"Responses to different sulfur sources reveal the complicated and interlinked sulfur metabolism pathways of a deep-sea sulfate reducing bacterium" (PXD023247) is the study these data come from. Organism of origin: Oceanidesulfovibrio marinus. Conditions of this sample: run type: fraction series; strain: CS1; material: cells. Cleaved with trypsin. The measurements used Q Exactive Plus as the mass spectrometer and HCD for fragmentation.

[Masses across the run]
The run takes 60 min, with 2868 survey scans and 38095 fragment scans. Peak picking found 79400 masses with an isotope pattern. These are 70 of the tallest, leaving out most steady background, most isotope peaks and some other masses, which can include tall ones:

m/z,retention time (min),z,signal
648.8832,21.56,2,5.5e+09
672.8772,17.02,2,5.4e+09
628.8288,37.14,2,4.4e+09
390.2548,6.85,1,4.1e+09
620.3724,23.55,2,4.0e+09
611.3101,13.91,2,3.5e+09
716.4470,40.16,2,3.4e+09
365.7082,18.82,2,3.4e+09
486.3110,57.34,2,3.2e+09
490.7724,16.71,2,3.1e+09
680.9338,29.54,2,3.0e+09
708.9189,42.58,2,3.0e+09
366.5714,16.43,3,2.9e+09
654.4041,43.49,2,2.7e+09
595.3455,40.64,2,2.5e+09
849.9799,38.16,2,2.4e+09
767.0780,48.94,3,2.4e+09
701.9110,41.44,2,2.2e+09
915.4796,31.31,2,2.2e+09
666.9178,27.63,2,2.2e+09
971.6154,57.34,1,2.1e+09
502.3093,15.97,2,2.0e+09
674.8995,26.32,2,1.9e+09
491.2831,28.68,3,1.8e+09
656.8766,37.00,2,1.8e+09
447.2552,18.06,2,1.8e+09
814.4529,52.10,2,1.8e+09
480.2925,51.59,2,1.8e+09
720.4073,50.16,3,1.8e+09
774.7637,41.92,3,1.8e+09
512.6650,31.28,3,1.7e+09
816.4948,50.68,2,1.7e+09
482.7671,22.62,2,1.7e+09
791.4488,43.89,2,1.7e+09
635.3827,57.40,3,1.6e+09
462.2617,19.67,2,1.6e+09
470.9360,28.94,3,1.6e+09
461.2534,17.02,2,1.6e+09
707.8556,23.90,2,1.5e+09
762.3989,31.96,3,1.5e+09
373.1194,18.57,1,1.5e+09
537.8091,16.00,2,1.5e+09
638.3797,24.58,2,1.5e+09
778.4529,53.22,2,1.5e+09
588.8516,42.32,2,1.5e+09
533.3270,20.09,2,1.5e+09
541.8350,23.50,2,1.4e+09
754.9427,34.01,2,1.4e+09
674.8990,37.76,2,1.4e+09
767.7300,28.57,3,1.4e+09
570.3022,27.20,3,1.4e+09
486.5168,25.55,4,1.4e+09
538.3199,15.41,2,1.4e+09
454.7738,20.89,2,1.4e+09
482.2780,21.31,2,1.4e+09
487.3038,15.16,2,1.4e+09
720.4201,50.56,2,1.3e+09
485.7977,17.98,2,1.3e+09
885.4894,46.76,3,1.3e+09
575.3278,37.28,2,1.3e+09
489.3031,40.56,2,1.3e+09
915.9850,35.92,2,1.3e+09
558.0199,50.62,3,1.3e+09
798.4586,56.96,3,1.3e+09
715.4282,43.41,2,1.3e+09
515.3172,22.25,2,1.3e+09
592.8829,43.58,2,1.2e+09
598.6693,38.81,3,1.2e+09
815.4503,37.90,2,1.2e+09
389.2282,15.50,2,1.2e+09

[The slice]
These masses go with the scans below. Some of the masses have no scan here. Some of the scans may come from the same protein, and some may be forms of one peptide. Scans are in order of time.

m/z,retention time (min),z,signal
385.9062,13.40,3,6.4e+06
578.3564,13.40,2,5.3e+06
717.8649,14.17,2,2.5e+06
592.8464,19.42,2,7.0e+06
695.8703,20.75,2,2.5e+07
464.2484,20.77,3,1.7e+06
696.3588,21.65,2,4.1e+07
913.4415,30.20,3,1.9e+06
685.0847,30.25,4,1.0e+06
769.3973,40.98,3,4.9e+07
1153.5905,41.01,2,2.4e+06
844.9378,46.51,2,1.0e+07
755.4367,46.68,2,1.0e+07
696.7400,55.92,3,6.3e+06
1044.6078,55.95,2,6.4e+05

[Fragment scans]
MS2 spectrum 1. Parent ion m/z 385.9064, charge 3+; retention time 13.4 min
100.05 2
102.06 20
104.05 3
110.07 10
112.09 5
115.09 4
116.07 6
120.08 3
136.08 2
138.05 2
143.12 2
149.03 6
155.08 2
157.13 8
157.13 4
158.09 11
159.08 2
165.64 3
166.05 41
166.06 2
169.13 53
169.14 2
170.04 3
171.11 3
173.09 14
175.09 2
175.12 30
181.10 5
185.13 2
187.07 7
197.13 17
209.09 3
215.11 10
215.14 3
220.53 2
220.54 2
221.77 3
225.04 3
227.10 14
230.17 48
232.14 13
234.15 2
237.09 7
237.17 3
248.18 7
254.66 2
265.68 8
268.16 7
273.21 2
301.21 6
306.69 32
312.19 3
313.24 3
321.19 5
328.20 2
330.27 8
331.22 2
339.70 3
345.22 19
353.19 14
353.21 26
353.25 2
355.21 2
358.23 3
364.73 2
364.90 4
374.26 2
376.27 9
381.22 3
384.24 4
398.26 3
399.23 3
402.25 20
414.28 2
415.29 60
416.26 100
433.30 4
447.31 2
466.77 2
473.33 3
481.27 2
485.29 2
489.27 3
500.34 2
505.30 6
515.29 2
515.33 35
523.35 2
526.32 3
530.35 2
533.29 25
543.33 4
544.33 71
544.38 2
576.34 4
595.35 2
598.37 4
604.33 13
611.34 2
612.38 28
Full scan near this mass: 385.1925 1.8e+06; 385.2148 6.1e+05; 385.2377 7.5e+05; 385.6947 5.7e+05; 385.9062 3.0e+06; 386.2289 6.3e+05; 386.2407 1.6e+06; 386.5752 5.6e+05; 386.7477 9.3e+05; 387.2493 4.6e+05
Proposed peptide: K(tmt)GEPVAIGR (95%)
Assigned peaks: 175.12 -> y1, 232.14 -> y2, 345.22 -> y3, 416.26 -> y4, 515.33 -> y5, 612.38 -> y6, 306.69 -> y6(2+), 415.29 -> b2, 544.33 -> b3, 321.19 -> b4(2+), 158.09 -> y1-NH3, 215.11 -> y2-NH3, 328.20 -> y3-NH3, 399.23 -> y4-NH3, 595.35 -> y6-NH3, 398.26 -> b2-NH3, 526.32 -> b3-H2O, 312.19 -> b4-H2O(2+), 330.27 -> a1, 143.12 -> internal-VA-CO, 157.13 -> internal-AI-CO, 159.08 -> internal-GE-CO, 169.13 -> internal-PV-CO, 171.11 -> internal-VA, 185.13 -> internal-AI, 187.07 -> internal-GE, 197.13 -> internal-PV, 209.09 -> internal-EP-H2O, 227.10 -> internal-EP, 268.16 -> internal-PVA, 102.06 -> imm E, 112.09 -> imm R-NH3, 230.17 -> whole tag

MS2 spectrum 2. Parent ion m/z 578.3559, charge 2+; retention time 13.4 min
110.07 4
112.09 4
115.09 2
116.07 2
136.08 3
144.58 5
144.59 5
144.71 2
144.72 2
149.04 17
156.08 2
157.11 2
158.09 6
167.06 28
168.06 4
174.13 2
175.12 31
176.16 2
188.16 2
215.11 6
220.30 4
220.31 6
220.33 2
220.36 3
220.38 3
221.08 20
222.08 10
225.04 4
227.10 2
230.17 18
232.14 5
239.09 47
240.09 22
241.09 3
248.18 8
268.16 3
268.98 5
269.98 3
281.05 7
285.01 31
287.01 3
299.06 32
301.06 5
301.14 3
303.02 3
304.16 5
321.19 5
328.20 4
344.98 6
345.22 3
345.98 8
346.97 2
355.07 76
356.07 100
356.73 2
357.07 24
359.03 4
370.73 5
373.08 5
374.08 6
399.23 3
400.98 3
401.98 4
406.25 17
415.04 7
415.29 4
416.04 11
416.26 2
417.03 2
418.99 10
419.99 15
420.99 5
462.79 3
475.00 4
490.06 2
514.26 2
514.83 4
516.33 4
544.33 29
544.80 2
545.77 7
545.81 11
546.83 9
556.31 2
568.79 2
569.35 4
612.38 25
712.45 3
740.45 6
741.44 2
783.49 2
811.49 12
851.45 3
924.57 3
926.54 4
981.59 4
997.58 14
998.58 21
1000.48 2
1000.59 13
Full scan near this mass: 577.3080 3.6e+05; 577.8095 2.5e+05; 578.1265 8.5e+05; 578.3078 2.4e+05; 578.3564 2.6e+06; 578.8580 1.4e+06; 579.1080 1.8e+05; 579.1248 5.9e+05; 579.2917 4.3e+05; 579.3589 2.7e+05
Same neutral mass as scan 1, at another charge and at about the same time. A modification may sit on another residue here, which would move the fragments between the two sites. Shared peaks include that scan's b2, b3, b4(2+), y1, y2, y3, y4 and y6.
Proposed peptide: (tmt)-KGEPVAIGR (70%); else K(tmt)GEPVAIGR (15%)
Same sequence; the site is what is uncertain.
Assigned peaks for the leading candidate: 175.12 -> y1, 232.14 -> y2, 345.22 -> y3, 416.26 -> y4, 612.38 -> y6, 415.29 -> b2, 544.33 -> b3, 321.19 -> b4(2+), 740.45 -> b5, 370.73 -> b5(2+), 811.49 -> b6, 406.25 -> b6(2+), 924.57 -> b7, 462.79 -> b7(2+), 981.59 -> b8, 157.11 -> y1-H2O, 158.09 -> y1-NH3, 215.11 -> y2-NH3, 328.20 -> y3-NH3, 399.23 -> y4-NH3, 516.33 -> a3, 712.45 -> a5, 783.49 -> a6, 569.35 -> precursor-H2O(2+), 112.09 -> imm R-NH3, 230.17 -> whole tag

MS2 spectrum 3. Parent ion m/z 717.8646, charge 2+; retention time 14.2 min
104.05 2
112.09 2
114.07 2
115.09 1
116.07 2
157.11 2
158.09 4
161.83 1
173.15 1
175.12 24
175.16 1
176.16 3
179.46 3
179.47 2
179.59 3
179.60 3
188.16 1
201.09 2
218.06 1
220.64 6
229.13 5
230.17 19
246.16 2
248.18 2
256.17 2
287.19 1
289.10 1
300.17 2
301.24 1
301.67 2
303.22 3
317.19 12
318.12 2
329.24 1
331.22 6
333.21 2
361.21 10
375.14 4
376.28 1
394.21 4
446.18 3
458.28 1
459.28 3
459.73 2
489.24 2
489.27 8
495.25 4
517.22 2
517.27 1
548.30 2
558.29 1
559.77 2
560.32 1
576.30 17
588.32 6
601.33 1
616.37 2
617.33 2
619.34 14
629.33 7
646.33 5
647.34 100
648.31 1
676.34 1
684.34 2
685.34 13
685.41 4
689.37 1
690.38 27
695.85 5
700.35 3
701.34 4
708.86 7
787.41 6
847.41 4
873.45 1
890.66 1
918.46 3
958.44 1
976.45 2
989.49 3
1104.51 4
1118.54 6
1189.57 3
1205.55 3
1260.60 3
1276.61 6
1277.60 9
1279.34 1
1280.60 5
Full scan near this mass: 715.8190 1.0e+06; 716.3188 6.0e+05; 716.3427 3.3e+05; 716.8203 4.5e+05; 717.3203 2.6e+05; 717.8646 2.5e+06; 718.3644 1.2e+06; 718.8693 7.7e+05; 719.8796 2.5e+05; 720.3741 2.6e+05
Proposed peptide: (tmt)-TQEQAMAEAAR (99%)
Assigned peaks: 175.12 -> y1, 246.16 -> y2, 317.19 -> y3, 517.27 -> y5, 648.31 -> y6, 847.41 -> y8, 976.45 -> y9, 1104.51 -> y10, 331.22 -> b1, 459.28 -> b2, 588.32 -> b3, 787.41 -> b5, 918.46 -> b6, 989.49 -> b7, 1118.54 -> b8, 1189.57 -> b9, 1260.60 -> b10, 157.11 -> y1-H2O, 158.09 -> y1-NH3, 229.13 -> y2-NH3, 300.17 -> y3-NH3, 701.34 -> y7-H2O, 958.44 -> y9-H2O, 303.22 -> a1, 560.32 -> a3, 708.86 -> precursor-H2O(2+), 104.05 -> imm M, 112.09 -> imm R-NH3, 230.17 -> whole tag

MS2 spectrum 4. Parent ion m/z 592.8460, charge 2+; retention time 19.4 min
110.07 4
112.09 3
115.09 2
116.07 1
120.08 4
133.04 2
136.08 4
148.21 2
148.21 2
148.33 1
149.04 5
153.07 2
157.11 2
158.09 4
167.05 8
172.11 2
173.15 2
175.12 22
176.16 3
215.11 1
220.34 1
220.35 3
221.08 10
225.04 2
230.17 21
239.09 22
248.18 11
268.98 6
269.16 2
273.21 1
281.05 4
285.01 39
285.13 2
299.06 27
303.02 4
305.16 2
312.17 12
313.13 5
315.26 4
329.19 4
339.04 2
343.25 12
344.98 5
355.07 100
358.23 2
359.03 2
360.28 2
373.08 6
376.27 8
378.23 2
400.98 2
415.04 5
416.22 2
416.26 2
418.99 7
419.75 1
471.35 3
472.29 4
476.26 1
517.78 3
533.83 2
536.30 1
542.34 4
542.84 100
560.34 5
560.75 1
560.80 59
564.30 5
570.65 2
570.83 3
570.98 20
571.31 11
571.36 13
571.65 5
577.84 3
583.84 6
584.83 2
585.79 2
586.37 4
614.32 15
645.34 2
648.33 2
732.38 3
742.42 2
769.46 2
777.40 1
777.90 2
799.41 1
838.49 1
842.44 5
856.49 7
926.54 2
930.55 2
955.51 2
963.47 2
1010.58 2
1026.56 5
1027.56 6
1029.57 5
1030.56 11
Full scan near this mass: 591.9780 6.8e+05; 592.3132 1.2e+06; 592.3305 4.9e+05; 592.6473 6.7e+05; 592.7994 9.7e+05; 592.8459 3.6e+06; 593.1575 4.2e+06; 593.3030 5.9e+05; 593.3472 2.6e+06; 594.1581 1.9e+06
Proposed peptide: no confident match

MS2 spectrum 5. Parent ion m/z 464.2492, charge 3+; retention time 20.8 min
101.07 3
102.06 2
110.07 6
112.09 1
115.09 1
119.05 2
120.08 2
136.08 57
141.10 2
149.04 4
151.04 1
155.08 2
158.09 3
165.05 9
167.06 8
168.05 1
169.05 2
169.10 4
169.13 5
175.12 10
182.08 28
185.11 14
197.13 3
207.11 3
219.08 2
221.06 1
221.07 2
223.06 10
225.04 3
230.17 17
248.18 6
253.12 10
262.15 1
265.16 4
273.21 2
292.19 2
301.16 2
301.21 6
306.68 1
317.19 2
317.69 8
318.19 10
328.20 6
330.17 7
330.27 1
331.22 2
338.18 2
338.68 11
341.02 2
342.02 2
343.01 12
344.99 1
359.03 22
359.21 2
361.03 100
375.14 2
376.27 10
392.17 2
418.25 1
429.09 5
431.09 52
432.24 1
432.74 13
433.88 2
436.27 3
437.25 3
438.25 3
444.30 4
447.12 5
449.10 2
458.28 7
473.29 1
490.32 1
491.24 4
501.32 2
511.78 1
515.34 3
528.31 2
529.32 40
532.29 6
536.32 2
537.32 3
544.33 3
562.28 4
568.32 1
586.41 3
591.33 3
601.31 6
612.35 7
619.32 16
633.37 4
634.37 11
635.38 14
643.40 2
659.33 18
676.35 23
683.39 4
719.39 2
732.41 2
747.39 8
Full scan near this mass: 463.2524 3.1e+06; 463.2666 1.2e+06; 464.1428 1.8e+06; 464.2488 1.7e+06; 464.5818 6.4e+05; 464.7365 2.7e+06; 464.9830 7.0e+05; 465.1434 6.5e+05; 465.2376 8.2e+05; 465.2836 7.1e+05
Proposed peptide: (tmt)-STNSLPAVC(cam)GR (90%)
Assigned peaks: 175.12 -> y1, 392.17 -> y3, 491.24 -> y4, 562.28 -> y5, 659.33 -> y6, 330.17 -> y6(2+), 418.25 -> b2, 532.29 -> b3, 619.32 -> b4, 732.41 -> b5, 158.09 -> y1-NH3, 375.14 -> y3-NH3, 601.31 -> b4-H2O, 591.33 -> a4, 112.09 -> imm R-NH3, 230.17 -> whole tag

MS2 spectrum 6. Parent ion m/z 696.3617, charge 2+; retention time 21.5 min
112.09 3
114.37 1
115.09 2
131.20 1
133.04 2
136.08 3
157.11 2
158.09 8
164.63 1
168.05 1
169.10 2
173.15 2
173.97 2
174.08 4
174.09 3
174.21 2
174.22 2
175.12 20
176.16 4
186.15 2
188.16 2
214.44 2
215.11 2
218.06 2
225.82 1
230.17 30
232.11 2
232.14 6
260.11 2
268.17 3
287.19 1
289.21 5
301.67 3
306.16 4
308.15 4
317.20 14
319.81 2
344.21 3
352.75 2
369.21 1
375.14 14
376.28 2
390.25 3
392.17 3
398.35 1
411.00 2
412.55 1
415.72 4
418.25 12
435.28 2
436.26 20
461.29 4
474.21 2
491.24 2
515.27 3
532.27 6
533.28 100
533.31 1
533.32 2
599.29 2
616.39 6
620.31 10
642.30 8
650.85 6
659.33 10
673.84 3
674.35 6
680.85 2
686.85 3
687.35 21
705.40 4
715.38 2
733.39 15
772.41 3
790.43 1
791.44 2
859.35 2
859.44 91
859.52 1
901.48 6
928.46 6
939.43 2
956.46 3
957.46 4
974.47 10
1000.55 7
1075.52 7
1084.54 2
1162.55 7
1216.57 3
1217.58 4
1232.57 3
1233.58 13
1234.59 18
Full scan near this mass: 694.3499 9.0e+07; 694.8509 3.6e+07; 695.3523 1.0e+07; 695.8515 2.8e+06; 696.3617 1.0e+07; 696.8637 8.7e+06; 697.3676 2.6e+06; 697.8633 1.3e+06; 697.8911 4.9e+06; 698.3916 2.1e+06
Compared with scan 5, the neutral mass is about 0.98 Da heavier. Shared peaks include that scan's b2, y1, y3, y4 and y6. Moved by the same mass: that scan's b3 to 533.28, b4 to 620.31, b5 to 733.39.
Proposed peptide: (tmt)-STN(deam)SLPAVC(cam)GR (99%)
Assigned peaks: 175.12 -> y1, 232.14 -> y2, 392.17 -> y3, 491.24 -> y4, 659.33 -> y6, 772.41 -> y7, 859.44 -> y8, 974.47 -> y9, 1075.52 -> y10, 317.20 -> b1, 418.25 -> b2, 533.28 -> b3, 620.31 -> b4, 733.39 -> b5, 901.48 -> b7, 1000.55 -> b8, 157.11 -> y1-H2O, 158.09 -> y1-NH3, 215.11 -> y2-NH3, 375.14 -> y3-NH3, 474.21 -> y4-NH3, 642.30 -> y6-NH3, 956.46 -> y9-H2O, 515.27 -> b3-H2O, 715.38 -> b5-H2O, 289.21 -> a1, 390.25 -> a2, 705.40 -> a5, 687.35 -> precursor-H2O(2+), 169.10 -> internal-PA, 218.06 -> internal-C(cam)G, 232.11 -> internal-VC(cam)-CO, 260.11 -> internal-VC(cam), 268.17 -> internal-PAV, 369.21 -> internal-SLPA, 112.09 -> imm R-NH3, 133.04 -> imm C(cam), 230.17 -> whole tag

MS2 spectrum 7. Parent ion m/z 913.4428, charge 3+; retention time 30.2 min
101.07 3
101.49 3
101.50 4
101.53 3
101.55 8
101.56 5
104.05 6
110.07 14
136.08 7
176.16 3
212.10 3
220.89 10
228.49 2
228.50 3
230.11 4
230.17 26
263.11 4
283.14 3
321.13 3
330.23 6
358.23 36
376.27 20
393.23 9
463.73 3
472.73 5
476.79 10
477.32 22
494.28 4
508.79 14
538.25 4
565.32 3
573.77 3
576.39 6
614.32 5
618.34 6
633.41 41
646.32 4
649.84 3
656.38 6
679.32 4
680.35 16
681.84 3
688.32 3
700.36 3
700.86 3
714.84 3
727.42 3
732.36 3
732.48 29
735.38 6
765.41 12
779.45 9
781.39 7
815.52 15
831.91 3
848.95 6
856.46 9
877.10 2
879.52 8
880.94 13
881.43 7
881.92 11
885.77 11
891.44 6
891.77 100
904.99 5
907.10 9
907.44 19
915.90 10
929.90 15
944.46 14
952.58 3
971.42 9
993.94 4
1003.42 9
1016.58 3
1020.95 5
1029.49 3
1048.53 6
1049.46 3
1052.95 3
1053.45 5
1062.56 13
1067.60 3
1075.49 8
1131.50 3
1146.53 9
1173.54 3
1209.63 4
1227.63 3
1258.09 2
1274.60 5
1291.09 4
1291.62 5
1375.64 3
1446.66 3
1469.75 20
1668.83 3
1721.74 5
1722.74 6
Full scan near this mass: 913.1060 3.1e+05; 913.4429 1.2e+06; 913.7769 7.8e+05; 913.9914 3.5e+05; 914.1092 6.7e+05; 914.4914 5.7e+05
Proposed peptide: (tmt)-YTADTYMAQTAC(cam)DHM(ox)VGVTK(tmt) selected as M+1 (99%)
Assigned peaks: 376.27 -> y1, 477.32 -> y2, 576.39 -> y3, 633.41 -> y4, 732.48 -> y5, 879.52 -> y6, 1016.58 -> y7, 508.79 -> y7(2+), 646.32 -> y9(2+), 681.84 -> y10(2+), 732.36 -> y11(2+), 831.91 -> y13(2+), 1029.49 -> y16(2+), 393.23 -> b1, 494.28 -> b2, 565.32 -> b3, 680.35 -> b4, 781.39 -> b5, 944.46 -> b6, 1075.49 -> b7, 1146.53 -> b8, 1274.60 -> b9, 1375.64 -> b10, 1446.66 -> b11, 1721.74 -> b13, 929.90 -> b14(2+), 1003.42 -> b15(2+), 1052.95 -> b16(2+), 358.23 -> y5-NH3(2+), 815.52 -> y6-CH4SO, 952.58 -> y7-CH4SO, 476.79 -> y7-CH4SO(2+), 1067.60 -> y8-CH4SO, 1227.63 -> y9-CH4SO, 614.32 -> y9-CH4SO(2+), 649.84 -> y10-CH4SO(2+), 700.36 -> y11-CH4SO(2+), 891.77 -> precursor-CH4SO(3+), 907.10 -> precursor-H2O(3+), 907.44 -> precursor-NH3(3+), 212.10 -> internal-QT-H2O, 230.11 -> internal-QT, 101.07 -> imm Q, 104.05 -> imm M, 110.07 -> imm H, 136.08 -> imm Y, 230.17 -> whole tag, 700.86 -> y11-CH4SO(2+) M+1, 1053.45 -> b16(2+) M+1, 1722.74 -> b13 M+1

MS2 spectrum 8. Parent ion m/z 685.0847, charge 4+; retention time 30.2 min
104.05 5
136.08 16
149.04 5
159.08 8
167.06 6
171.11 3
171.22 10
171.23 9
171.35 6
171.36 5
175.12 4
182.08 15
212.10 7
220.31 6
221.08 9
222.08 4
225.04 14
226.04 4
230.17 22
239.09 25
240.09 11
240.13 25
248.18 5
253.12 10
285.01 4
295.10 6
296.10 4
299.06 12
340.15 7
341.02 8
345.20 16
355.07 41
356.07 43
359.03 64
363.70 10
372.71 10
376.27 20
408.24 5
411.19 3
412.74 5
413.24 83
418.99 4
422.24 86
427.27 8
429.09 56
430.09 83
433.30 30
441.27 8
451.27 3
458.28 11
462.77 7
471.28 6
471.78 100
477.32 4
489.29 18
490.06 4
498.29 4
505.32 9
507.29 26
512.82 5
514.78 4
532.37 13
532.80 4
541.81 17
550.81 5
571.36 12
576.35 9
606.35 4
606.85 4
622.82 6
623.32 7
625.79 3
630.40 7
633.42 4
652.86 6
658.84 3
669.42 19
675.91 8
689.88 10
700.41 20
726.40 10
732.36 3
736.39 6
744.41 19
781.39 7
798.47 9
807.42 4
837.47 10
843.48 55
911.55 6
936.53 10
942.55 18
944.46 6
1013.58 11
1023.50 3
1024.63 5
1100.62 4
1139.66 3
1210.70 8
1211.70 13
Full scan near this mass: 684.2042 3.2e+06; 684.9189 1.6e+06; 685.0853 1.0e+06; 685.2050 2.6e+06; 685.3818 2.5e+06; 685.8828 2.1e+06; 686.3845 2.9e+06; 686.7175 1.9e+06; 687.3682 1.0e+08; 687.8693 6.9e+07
Proposed peptide: (tmt)-YTADTYMAQTAC(cam)DHM(ox)VGVTK(tmt) (80%); else (tmt)-YTADTYM(ox)AQTAC(cam)DHMVGVTK(tmt) (10%)
Same sequence; the site is what is uncertain.
Assigned peaks for the leading candidate: 376.27 -> y1, 477.32 -> y2, 633.42 -> y4, 732.36 -> y11(2+), 781.39 -> b5, 944.46 -> b6, 104.05 -> imm M, 136.08 -> imm Y, 230.17 -> whole tag
Probably mixed in: (tmt)-DILEHVGK(tmt) [z=2] - 433.30 -> y2, 458.28 -> b2, 532.37 -> y3, 571.36 -> b3, 669.42 -> y4, 700.41 -> b4, 798.47 -> y5, 837.47 -> b5, 911.55 -> y6, 936.53 -> b6, 1024.63 -> y7

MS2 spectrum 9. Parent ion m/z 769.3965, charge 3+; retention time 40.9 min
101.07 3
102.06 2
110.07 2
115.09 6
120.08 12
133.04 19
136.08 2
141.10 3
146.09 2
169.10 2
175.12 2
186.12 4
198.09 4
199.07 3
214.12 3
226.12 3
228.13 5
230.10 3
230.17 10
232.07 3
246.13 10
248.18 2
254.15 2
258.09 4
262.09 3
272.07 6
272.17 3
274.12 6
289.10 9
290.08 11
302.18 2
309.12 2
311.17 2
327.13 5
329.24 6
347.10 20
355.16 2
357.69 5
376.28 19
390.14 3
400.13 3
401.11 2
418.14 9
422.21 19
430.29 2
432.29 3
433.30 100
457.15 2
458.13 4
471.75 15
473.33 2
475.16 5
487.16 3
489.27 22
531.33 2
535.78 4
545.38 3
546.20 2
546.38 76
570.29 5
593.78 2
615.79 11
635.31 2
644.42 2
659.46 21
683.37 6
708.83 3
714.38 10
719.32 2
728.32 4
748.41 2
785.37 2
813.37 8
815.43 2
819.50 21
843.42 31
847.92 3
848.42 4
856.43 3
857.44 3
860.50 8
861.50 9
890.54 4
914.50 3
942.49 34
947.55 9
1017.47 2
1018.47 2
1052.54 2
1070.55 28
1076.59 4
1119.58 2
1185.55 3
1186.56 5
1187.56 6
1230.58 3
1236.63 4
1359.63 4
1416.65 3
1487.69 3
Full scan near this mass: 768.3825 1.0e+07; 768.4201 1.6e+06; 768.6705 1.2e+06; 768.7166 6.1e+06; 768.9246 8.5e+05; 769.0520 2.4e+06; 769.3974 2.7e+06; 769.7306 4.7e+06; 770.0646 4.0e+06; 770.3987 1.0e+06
Proposed peptide: (tmt)-VC(cam)PQEVQC(cam)EGAC(cam)ILGK(tmt) (99%)
Assigned peaks: 376.28 -> y1, 433.30 -> y2, 546.38 -> y3, 659.46 -> y4, 819.50 -> y5, 890.54 -> y6, 947.55 -> y7, 1076.59 -> y8, 1236.63 -> y9, 329.24 -> b1, 489.27 -> b2, 714.38 -> b4, 843.42 -> b5, 942.49 -> b6, 1070.55 -> b7, 1230.58 -> b8, 1359.63 -> b9, 1416.65 -> b10, 1487.69 -> b11, 1052.54 -> b7-H2O, 815.43 -> a5, 914.50 -> a6, 226.12 -> internal-PQ, 228.13 -> internal-VQ, 230.10 -> internal-C(cam)P-CO, 232.07 -> internal-AC(cam), 246.13 -> internal-C(cam)I-CO, 258.09 -> internal-C(cam)P, 262.09 -> internal-C(cam)E-CO, 272.07 -> internal-C(cam)E-H2O, 274.12 -> internal-C(cam)I, 289.10 -> internal-QC(cam), 290.08 -> internal-C(cam)E, 347.10 -> internal-C(cam)EG, 355.16 -> internal-PQE, 400.13 -> internal-QC(cam)E-H2O, 418.14 -> internal-QC(cam)E, 475.16 -> internal-QC(cam)EG, 101.07 -> imm Q, 102.06 -> imm E, 133.04 -> imm C(cam), 230.17 -> whole tag

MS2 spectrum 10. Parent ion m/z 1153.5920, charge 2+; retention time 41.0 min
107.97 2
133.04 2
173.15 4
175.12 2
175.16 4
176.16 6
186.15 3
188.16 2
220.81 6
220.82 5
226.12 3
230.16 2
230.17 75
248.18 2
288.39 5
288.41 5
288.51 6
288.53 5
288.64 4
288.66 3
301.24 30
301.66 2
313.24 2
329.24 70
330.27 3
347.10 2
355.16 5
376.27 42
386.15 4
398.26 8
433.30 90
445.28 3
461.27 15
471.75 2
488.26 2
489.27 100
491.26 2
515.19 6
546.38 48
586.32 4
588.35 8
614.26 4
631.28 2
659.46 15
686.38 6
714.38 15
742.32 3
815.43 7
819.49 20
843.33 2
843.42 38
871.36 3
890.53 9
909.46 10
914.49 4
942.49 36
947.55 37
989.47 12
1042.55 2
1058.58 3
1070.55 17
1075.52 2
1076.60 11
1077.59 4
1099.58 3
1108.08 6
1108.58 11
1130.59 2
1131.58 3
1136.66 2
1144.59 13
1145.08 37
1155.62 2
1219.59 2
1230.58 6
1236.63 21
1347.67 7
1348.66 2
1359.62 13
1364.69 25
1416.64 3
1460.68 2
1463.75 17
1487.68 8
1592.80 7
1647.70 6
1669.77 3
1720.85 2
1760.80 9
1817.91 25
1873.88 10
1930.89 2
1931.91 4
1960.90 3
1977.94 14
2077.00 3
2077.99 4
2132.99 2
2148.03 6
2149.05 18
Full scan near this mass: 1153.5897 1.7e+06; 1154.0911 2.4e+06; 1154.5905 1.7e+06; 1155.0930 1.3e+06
The same neutral mass as scan 9, at another charge and at about the same time. The peaks in common include that scan's y2, y3, y4, y5, y6, y7, y8 and y9.
Proposed peptide: (tmt)-VC(cam)PQEVQC(cam)EGAC(cam)ILGK(tmt) (99%)
Assigned peaks: 376.27 -> y1, 433.30 -> y2, 546.38 -> y3, 659.46 -> y4, 819.49 -> y5, 890.53 -> y6, 947.55 -> y7, 1076.60 -> y8, 1236.63 -> y9, 1364.69 -> y10, 1463.75 -> y11, 1592.80 -> y12, 1720.85 -> y13, 1817.91 -> y14, 909.46 -> y14(2+), 1977.94 -> y15, 989.47 -> y15(2+), 329.24 -> b1, 489.27 -> b2, 586.32 -> b3, 714.38 -> b4, 843.42 -> b5, 942.49 -> b6, 1070.55 -> b7, 1230.58 -> b8, 1359.62 -> b9, 1416.64 -> b10, 1487.68 -> b11, 1647.70 -> b12, 1760.80 -> b13, 1873.88 -> b14, 1930.89 -> b15, 1058.58 -> y8-H2O, 1219.59 -> y9-NH3, 1960.90 -> y15-NH3, 301.24 -> a1, 461.27 -> a2, 686.38 -> a4, 815.43 -> a5, 914.49 -> a6, 1042.55 -> a7, 1144.59 -> precursor-H2O(2+), 1145.08 -> precursor-NH3(2+), 226.12 -> internal-PQ, 347.10 -> internal-C(cam)EG, 355.16 -> internal-PQE, 386.15 -> internal-C(cam)PQ, 515.19 -> internal-C(cam)PQE, 742.32 -> internal-PQEVQC(cam), 133.04 -> imm C(cam), 230.17 -> whole tag, 1931.91 -> b15 M+1

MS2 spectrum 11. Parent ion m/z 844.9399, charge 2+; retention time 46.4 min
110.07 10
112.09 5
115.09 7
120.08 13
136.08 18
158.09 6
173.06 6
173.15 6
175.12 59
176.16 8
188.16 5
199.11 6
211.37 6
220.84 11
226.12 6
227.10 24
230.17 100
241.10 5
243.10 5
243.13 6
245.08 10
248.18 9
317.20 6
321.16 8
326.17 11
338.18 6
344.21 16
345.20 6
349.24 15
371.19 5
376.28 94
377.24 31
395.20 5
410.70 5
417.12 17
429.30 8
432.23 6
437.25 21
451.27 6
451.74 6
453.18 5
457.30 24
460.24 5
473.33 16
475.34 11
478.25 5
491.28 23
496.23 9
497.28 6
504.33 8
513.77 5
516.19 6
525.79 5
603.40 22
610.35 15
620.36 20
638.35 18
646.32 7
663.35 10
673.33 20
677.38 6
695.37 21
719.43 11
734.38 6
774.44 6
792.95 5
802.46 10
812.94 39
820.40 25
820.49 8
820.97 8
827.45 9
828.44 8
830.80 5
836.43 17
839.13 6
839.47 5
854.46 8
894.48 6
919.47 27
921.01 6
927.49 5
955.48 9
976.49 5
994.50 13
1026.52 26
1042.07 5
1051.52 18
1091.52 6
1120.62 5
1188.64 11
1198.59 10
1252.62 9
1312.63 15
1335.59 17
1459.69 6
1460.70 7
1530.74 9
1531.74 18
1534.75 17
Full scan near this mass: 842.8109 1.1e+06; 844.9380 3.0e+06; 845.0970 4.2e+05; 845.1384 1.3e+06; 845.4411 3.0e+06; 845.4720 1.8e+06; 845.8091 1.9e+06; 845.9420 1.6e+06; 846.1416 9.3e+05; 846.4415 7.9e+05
Proposed peptide: (tmt)-FNFGPYAPEVYR (99%)
Assigned peaks: 175.12 -> y1, 338.18 -> y2, 437.25 -> y3, 663.35 -> y5, 734.38 -> y6, 994.50 -> y8, 1051.52 -> y9, 1198.59 -> y10, 1312.63 -> y11, 377.24 -> b1, 491.28 -> b2, 638.35 -> b3, 695.37 -> b4, 955.48 -> b6, 1026.52 -> b7, 1252.62 -> b9, 158.09 -> y1-NH3, 321.16 -> y2-NH3, 646.32 -> y5-NH3, 976.49 -> y8-H2O, 349.24 -> a1, 610.35 -> a3, 927.49 -> a6, 836.43 -> precursor-NH3(2+), 326.17 -> internal-PEV, 112.09 -> imm R-NH3, 120.08 -> imm F, 136.08 -> imm Y, 230.17 -> whole tag

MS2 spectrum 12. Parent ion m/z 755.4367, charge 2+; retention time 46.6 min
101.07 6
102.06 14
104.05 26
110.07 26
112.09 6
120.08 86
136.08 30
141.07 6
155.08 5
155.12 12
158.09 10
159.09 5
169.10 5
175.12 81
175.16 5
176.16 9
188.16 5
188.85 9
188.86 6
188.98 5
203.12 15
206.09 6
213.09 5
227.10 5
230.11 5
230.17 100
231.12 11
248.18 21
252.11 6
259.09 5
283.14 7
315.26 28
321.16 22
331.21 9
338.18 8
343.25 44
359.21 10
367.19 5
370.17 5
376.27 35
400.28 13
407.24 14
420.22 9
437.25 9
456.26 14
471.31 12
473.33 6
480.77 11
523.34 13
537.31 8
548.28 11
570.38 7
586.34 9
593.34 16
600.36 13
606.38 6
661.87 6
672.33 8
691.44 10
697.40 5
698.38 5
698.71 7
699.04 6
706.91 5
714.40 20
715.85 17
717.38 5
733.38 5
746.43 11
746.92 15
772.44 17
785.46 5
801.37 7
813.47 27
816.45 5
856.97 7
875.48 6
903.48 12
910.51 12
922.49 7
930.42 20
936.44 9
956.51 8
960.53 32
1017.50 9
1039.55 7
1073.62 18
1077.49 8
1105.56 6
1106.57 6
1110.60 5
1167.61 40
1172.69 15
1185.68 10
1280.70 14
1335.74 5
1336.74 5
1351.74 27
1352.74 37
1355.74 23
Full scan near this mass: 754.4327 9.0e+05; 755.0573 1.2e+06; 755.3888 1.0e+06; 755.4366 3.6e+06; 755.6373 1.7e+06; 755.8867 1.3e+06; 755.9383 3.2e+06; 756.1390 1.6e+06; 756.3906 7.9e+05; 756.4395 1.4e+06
Proposed peptide: (tmt)-LGAENVFIVYR (99%)
Assigned peaks: 175.12 -> y1, 338.18 -> y2, 437.25 -> y3, 697.40 -> y5, 910.51 -> y7, 1039.55 -> y8, 1110.60 -> y9, 1167.61 -> y10, 343.25 -> b1, 400.28 -> b2, 471.31 -> b3, 600.36 -> b4, 714.40 -> b5, 813.47 -> b6, 960.53 -> b7, 1073.62 -> b8, 1172.69 -> b9, 1335.74 -> b10, 158.09 -> y1-NH3, 321.16 -> y2-NH3, 420.22 -> y3-NH3, 315.26 -> a1, 746.43 -> precursor-H2O(2+), 746.92 -> precursor-NH3(2+), 102.06 -> imm E, 112.09 -> imm R-NH3, 120.08 -> imm F, 136.08 -> imm Y, 230.17 -> whole tag, 1336.74 -> b10 M+1

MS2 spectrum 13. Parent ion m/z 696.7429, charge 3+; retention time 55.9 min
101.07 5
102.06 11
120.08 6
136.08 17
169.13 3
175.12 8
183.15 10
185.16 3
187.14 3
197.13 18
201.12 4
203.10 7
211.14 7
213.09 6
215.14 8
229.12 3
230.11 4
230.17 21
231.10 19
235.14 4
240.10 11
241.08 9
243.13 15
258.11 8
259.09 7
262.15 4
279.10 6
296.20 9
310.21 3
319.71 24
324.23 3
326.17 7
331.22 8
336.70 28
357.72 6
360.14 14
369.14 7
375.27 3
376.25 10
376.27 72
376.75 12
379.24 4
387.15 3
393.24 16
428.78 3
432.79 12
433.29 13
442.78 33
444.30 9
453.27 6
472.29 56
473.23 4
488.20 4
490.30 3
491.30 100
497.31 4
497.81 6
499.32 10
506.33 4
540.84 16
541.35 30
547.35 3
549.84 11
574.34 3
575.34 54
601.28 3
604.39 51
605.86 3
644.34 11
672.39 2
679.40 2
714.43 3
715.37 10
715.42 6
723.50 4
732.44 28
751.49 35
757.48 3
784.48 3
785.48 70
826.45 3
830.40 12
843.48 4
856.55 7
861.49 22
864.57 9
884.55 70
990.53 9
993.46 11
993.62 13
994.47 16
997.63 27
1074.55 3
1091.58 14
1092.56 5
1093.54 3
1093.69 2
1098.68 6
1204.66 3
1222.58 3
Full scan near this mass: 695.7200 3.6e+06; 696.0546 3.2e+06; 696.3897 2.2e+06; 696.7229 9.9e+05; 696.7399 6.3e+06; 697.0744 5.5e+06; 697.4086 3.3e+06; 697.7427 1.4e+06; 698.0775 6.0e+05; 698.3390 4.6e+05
Proposed peptide: (tmt)-TLMPLVITEEQLDK(tmt) (99%)
Assigned peaks: 376.27 -> y1, 491.30 -> y2, 604.39 -> y3, 732.44 -> y4, 861.49 -> y5, 990.53 -> y6, 1091.58 -> y7, 1204.66 -> y8, 331.22 -> b1, 444.30 -> b2, 575.34 -> b3, 672.39 -> b4, 785.48 -> b5, 884.55 -> b6, 997.63 -> b7, 1098.68 -> b8, 714.43 -> y4-H2O, 715.42 -> y4-NH3, 357.72 -> y4-H2O(2+), 843.48 -> y5-H2O, 1074.55 -> y7-NH3, 547.35 -> a3, 757.48 -> a5, 856.55 -> a6, 183.15 -> internal-PL-CO, 187.14 -> internal-IT-CO, 197.13 -> internal-IT-H2O, 201.12 -> internal-LD-CO, 203.10 -> internal-TE-CO, 211.14 -> internal-PL, 213.09 -> internal-TE-H2O, 215.14 -> internal-IT, 229.12 -> internal-LD, 230.11 -> internal-EQ-CO, 231.10 -> internal-TE, 240.10 -> internal-EQ-H2O, 241.08 -> internal-EE-H2O, 258.11 -> internal-EQ, 259.09 -> internal-EE, 310.21 -> internal-PLV, 360.14 -> internal-TEE, 369.14 -> internal-EEQ-H2O, 387.15 -> internal-EEQ, 488.20 -> internal-TEEQ, 101.07 -> imm Q, 102.06 -> imm E, 230.17 -> whole tag

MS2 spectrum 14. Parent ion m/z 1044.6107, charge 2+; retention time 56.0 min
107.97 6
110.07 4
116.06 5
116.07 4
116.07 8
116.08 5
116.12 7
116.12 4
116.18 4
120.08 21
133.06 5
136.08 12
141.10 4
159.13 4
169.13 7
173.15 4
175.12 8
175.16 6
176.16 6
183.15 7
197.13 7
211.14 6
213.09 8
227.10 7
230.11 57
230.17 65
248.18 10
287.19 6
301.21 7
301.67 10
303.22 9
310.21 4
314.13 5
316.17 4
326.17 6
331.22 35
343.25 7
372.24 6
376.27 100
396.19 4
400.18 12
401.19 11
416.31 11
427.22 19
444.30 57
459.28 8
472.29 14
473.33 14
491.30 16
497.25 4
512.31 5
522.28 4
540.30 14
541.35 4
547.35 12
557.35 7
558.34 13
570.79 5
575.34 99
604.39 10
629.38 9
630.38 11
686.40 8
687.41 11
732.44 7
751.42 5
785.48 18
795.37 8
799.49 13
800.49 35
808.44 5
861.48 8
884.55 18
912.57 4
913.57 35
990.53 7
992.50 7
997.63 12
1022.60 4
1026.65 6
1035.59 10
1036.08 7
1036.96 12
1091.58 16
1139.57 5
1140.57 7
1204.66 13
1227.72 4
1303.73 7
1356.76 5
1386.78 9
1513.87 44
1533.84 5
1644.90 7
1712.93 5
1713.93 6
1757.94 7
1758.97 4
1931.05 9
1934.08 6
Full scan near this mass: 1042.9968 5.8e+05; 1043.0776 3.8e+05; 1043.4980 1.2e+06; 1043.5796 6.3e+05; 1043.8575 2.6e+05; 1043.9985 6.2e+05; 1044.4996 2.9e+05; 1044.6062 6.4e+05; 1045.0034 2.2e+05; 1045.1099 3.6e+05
The same neutral mass as scan 13, in a different charge state and at about the same time. Recurring here: that scan's y1, y2, y3, y4, y5, y6, y7 and y8.
Proposed peptide: (tmt)-TLMPLVITEEQLDK(tmt) (99%)
Assigned peaks: 376.27 -> y1, 491.30 -> y2, 604.39 -> y3, 732.44 -> y4, 861.48 -> y5, 990.53 -> y6, 1091.58 -> y7, 1204.66 -> y8, 1303.73 -> y9, 1513.87 -> y11, 1644.90 -> y12, 331.22 -> b1, 444.30 -> b2, 575.34 -> b3, 785.48 -> b5, 884.55 -> b6, 997.63 -> b7, 1227.72 -> b9, 1356.76 -> b10, 1712.93 -> b13, 303.22 -> a1, 416.31 -> a2, 547.35 -> a3, 1035.59 -> precursor-H2O(2+), 183.15 -> internal-PL-CO, 211.14 -> internal-PL, 310.21 -> internal-PLV, 230.17 -> whole tag, 1713.93 -> b13 M+1

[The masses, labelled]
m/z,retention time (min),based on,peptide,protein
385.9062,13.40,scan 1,K(tmt)GEPVAIGR,gltA
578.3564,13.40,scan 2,(tmt)-KGEPVAIGR (site uncertain),gltA
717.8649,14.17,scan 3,(tmt)-TQEQAMAEAAR,gltA
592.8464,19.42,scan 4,not assigned,-
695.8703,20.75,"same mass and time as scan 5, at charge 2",(tmt)-STNSLPAVC(cam)GR,gltA
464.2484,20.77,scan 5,(tmt)-STNSLPAVC(cam)GR,gltA
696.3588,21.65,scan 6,(tmt)-STN(deam)SLPAVC(cam)GR,gltA
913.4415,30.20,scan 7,(tmt)-YTADTYMAQTAC(cam)DHM(ox)VGVTK(tmt) selected as M+1,gltA
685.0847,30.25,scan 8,(tmt)-YTADTYMAQTAC(cam)DHM(ox)VGVTK(tmt) (site uncertain),gltA
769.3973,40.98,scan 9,(tmt)-VC(cam)PQEVQC(cam)EGAC(cam)ILGK(tmt),gltA
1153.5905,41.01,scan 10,(tmt)-VC(cam)PQEVQC(cam)EGAC(cam)ILGK(tmt),gltA
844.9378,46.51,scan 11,(tmt)-FNFGPYAPEVYR,gabT
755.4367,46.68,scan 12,(tmt)-LGAENVFIVYR,gltA
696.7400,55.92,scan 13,(tmt)-TLMPLVITEEQLDK(tmt),gabT
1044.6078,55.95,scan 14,(tmt)-TLMPLVITEEQLDK(tmt),gabT

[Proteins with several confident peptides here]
- Scans 1, 2, 3, 5, 6, 7, 8, 9, 10 and 12: 6 peptides of Glutamate synthase (NADPH), homotetrameric (gltA, A0A6P1ZBI1). These scans cover residues 41-51, 91-126, 130-149 and 319-329 of its 483 residues.
- Scans 11, 13 and 14: 2 peptides of 4-aminobutyrate--2-oxoglutarate transaminase (gabT, A0A6P1ZDB3). These scans cover residues 158-169 and 407-420 of its 434 residues.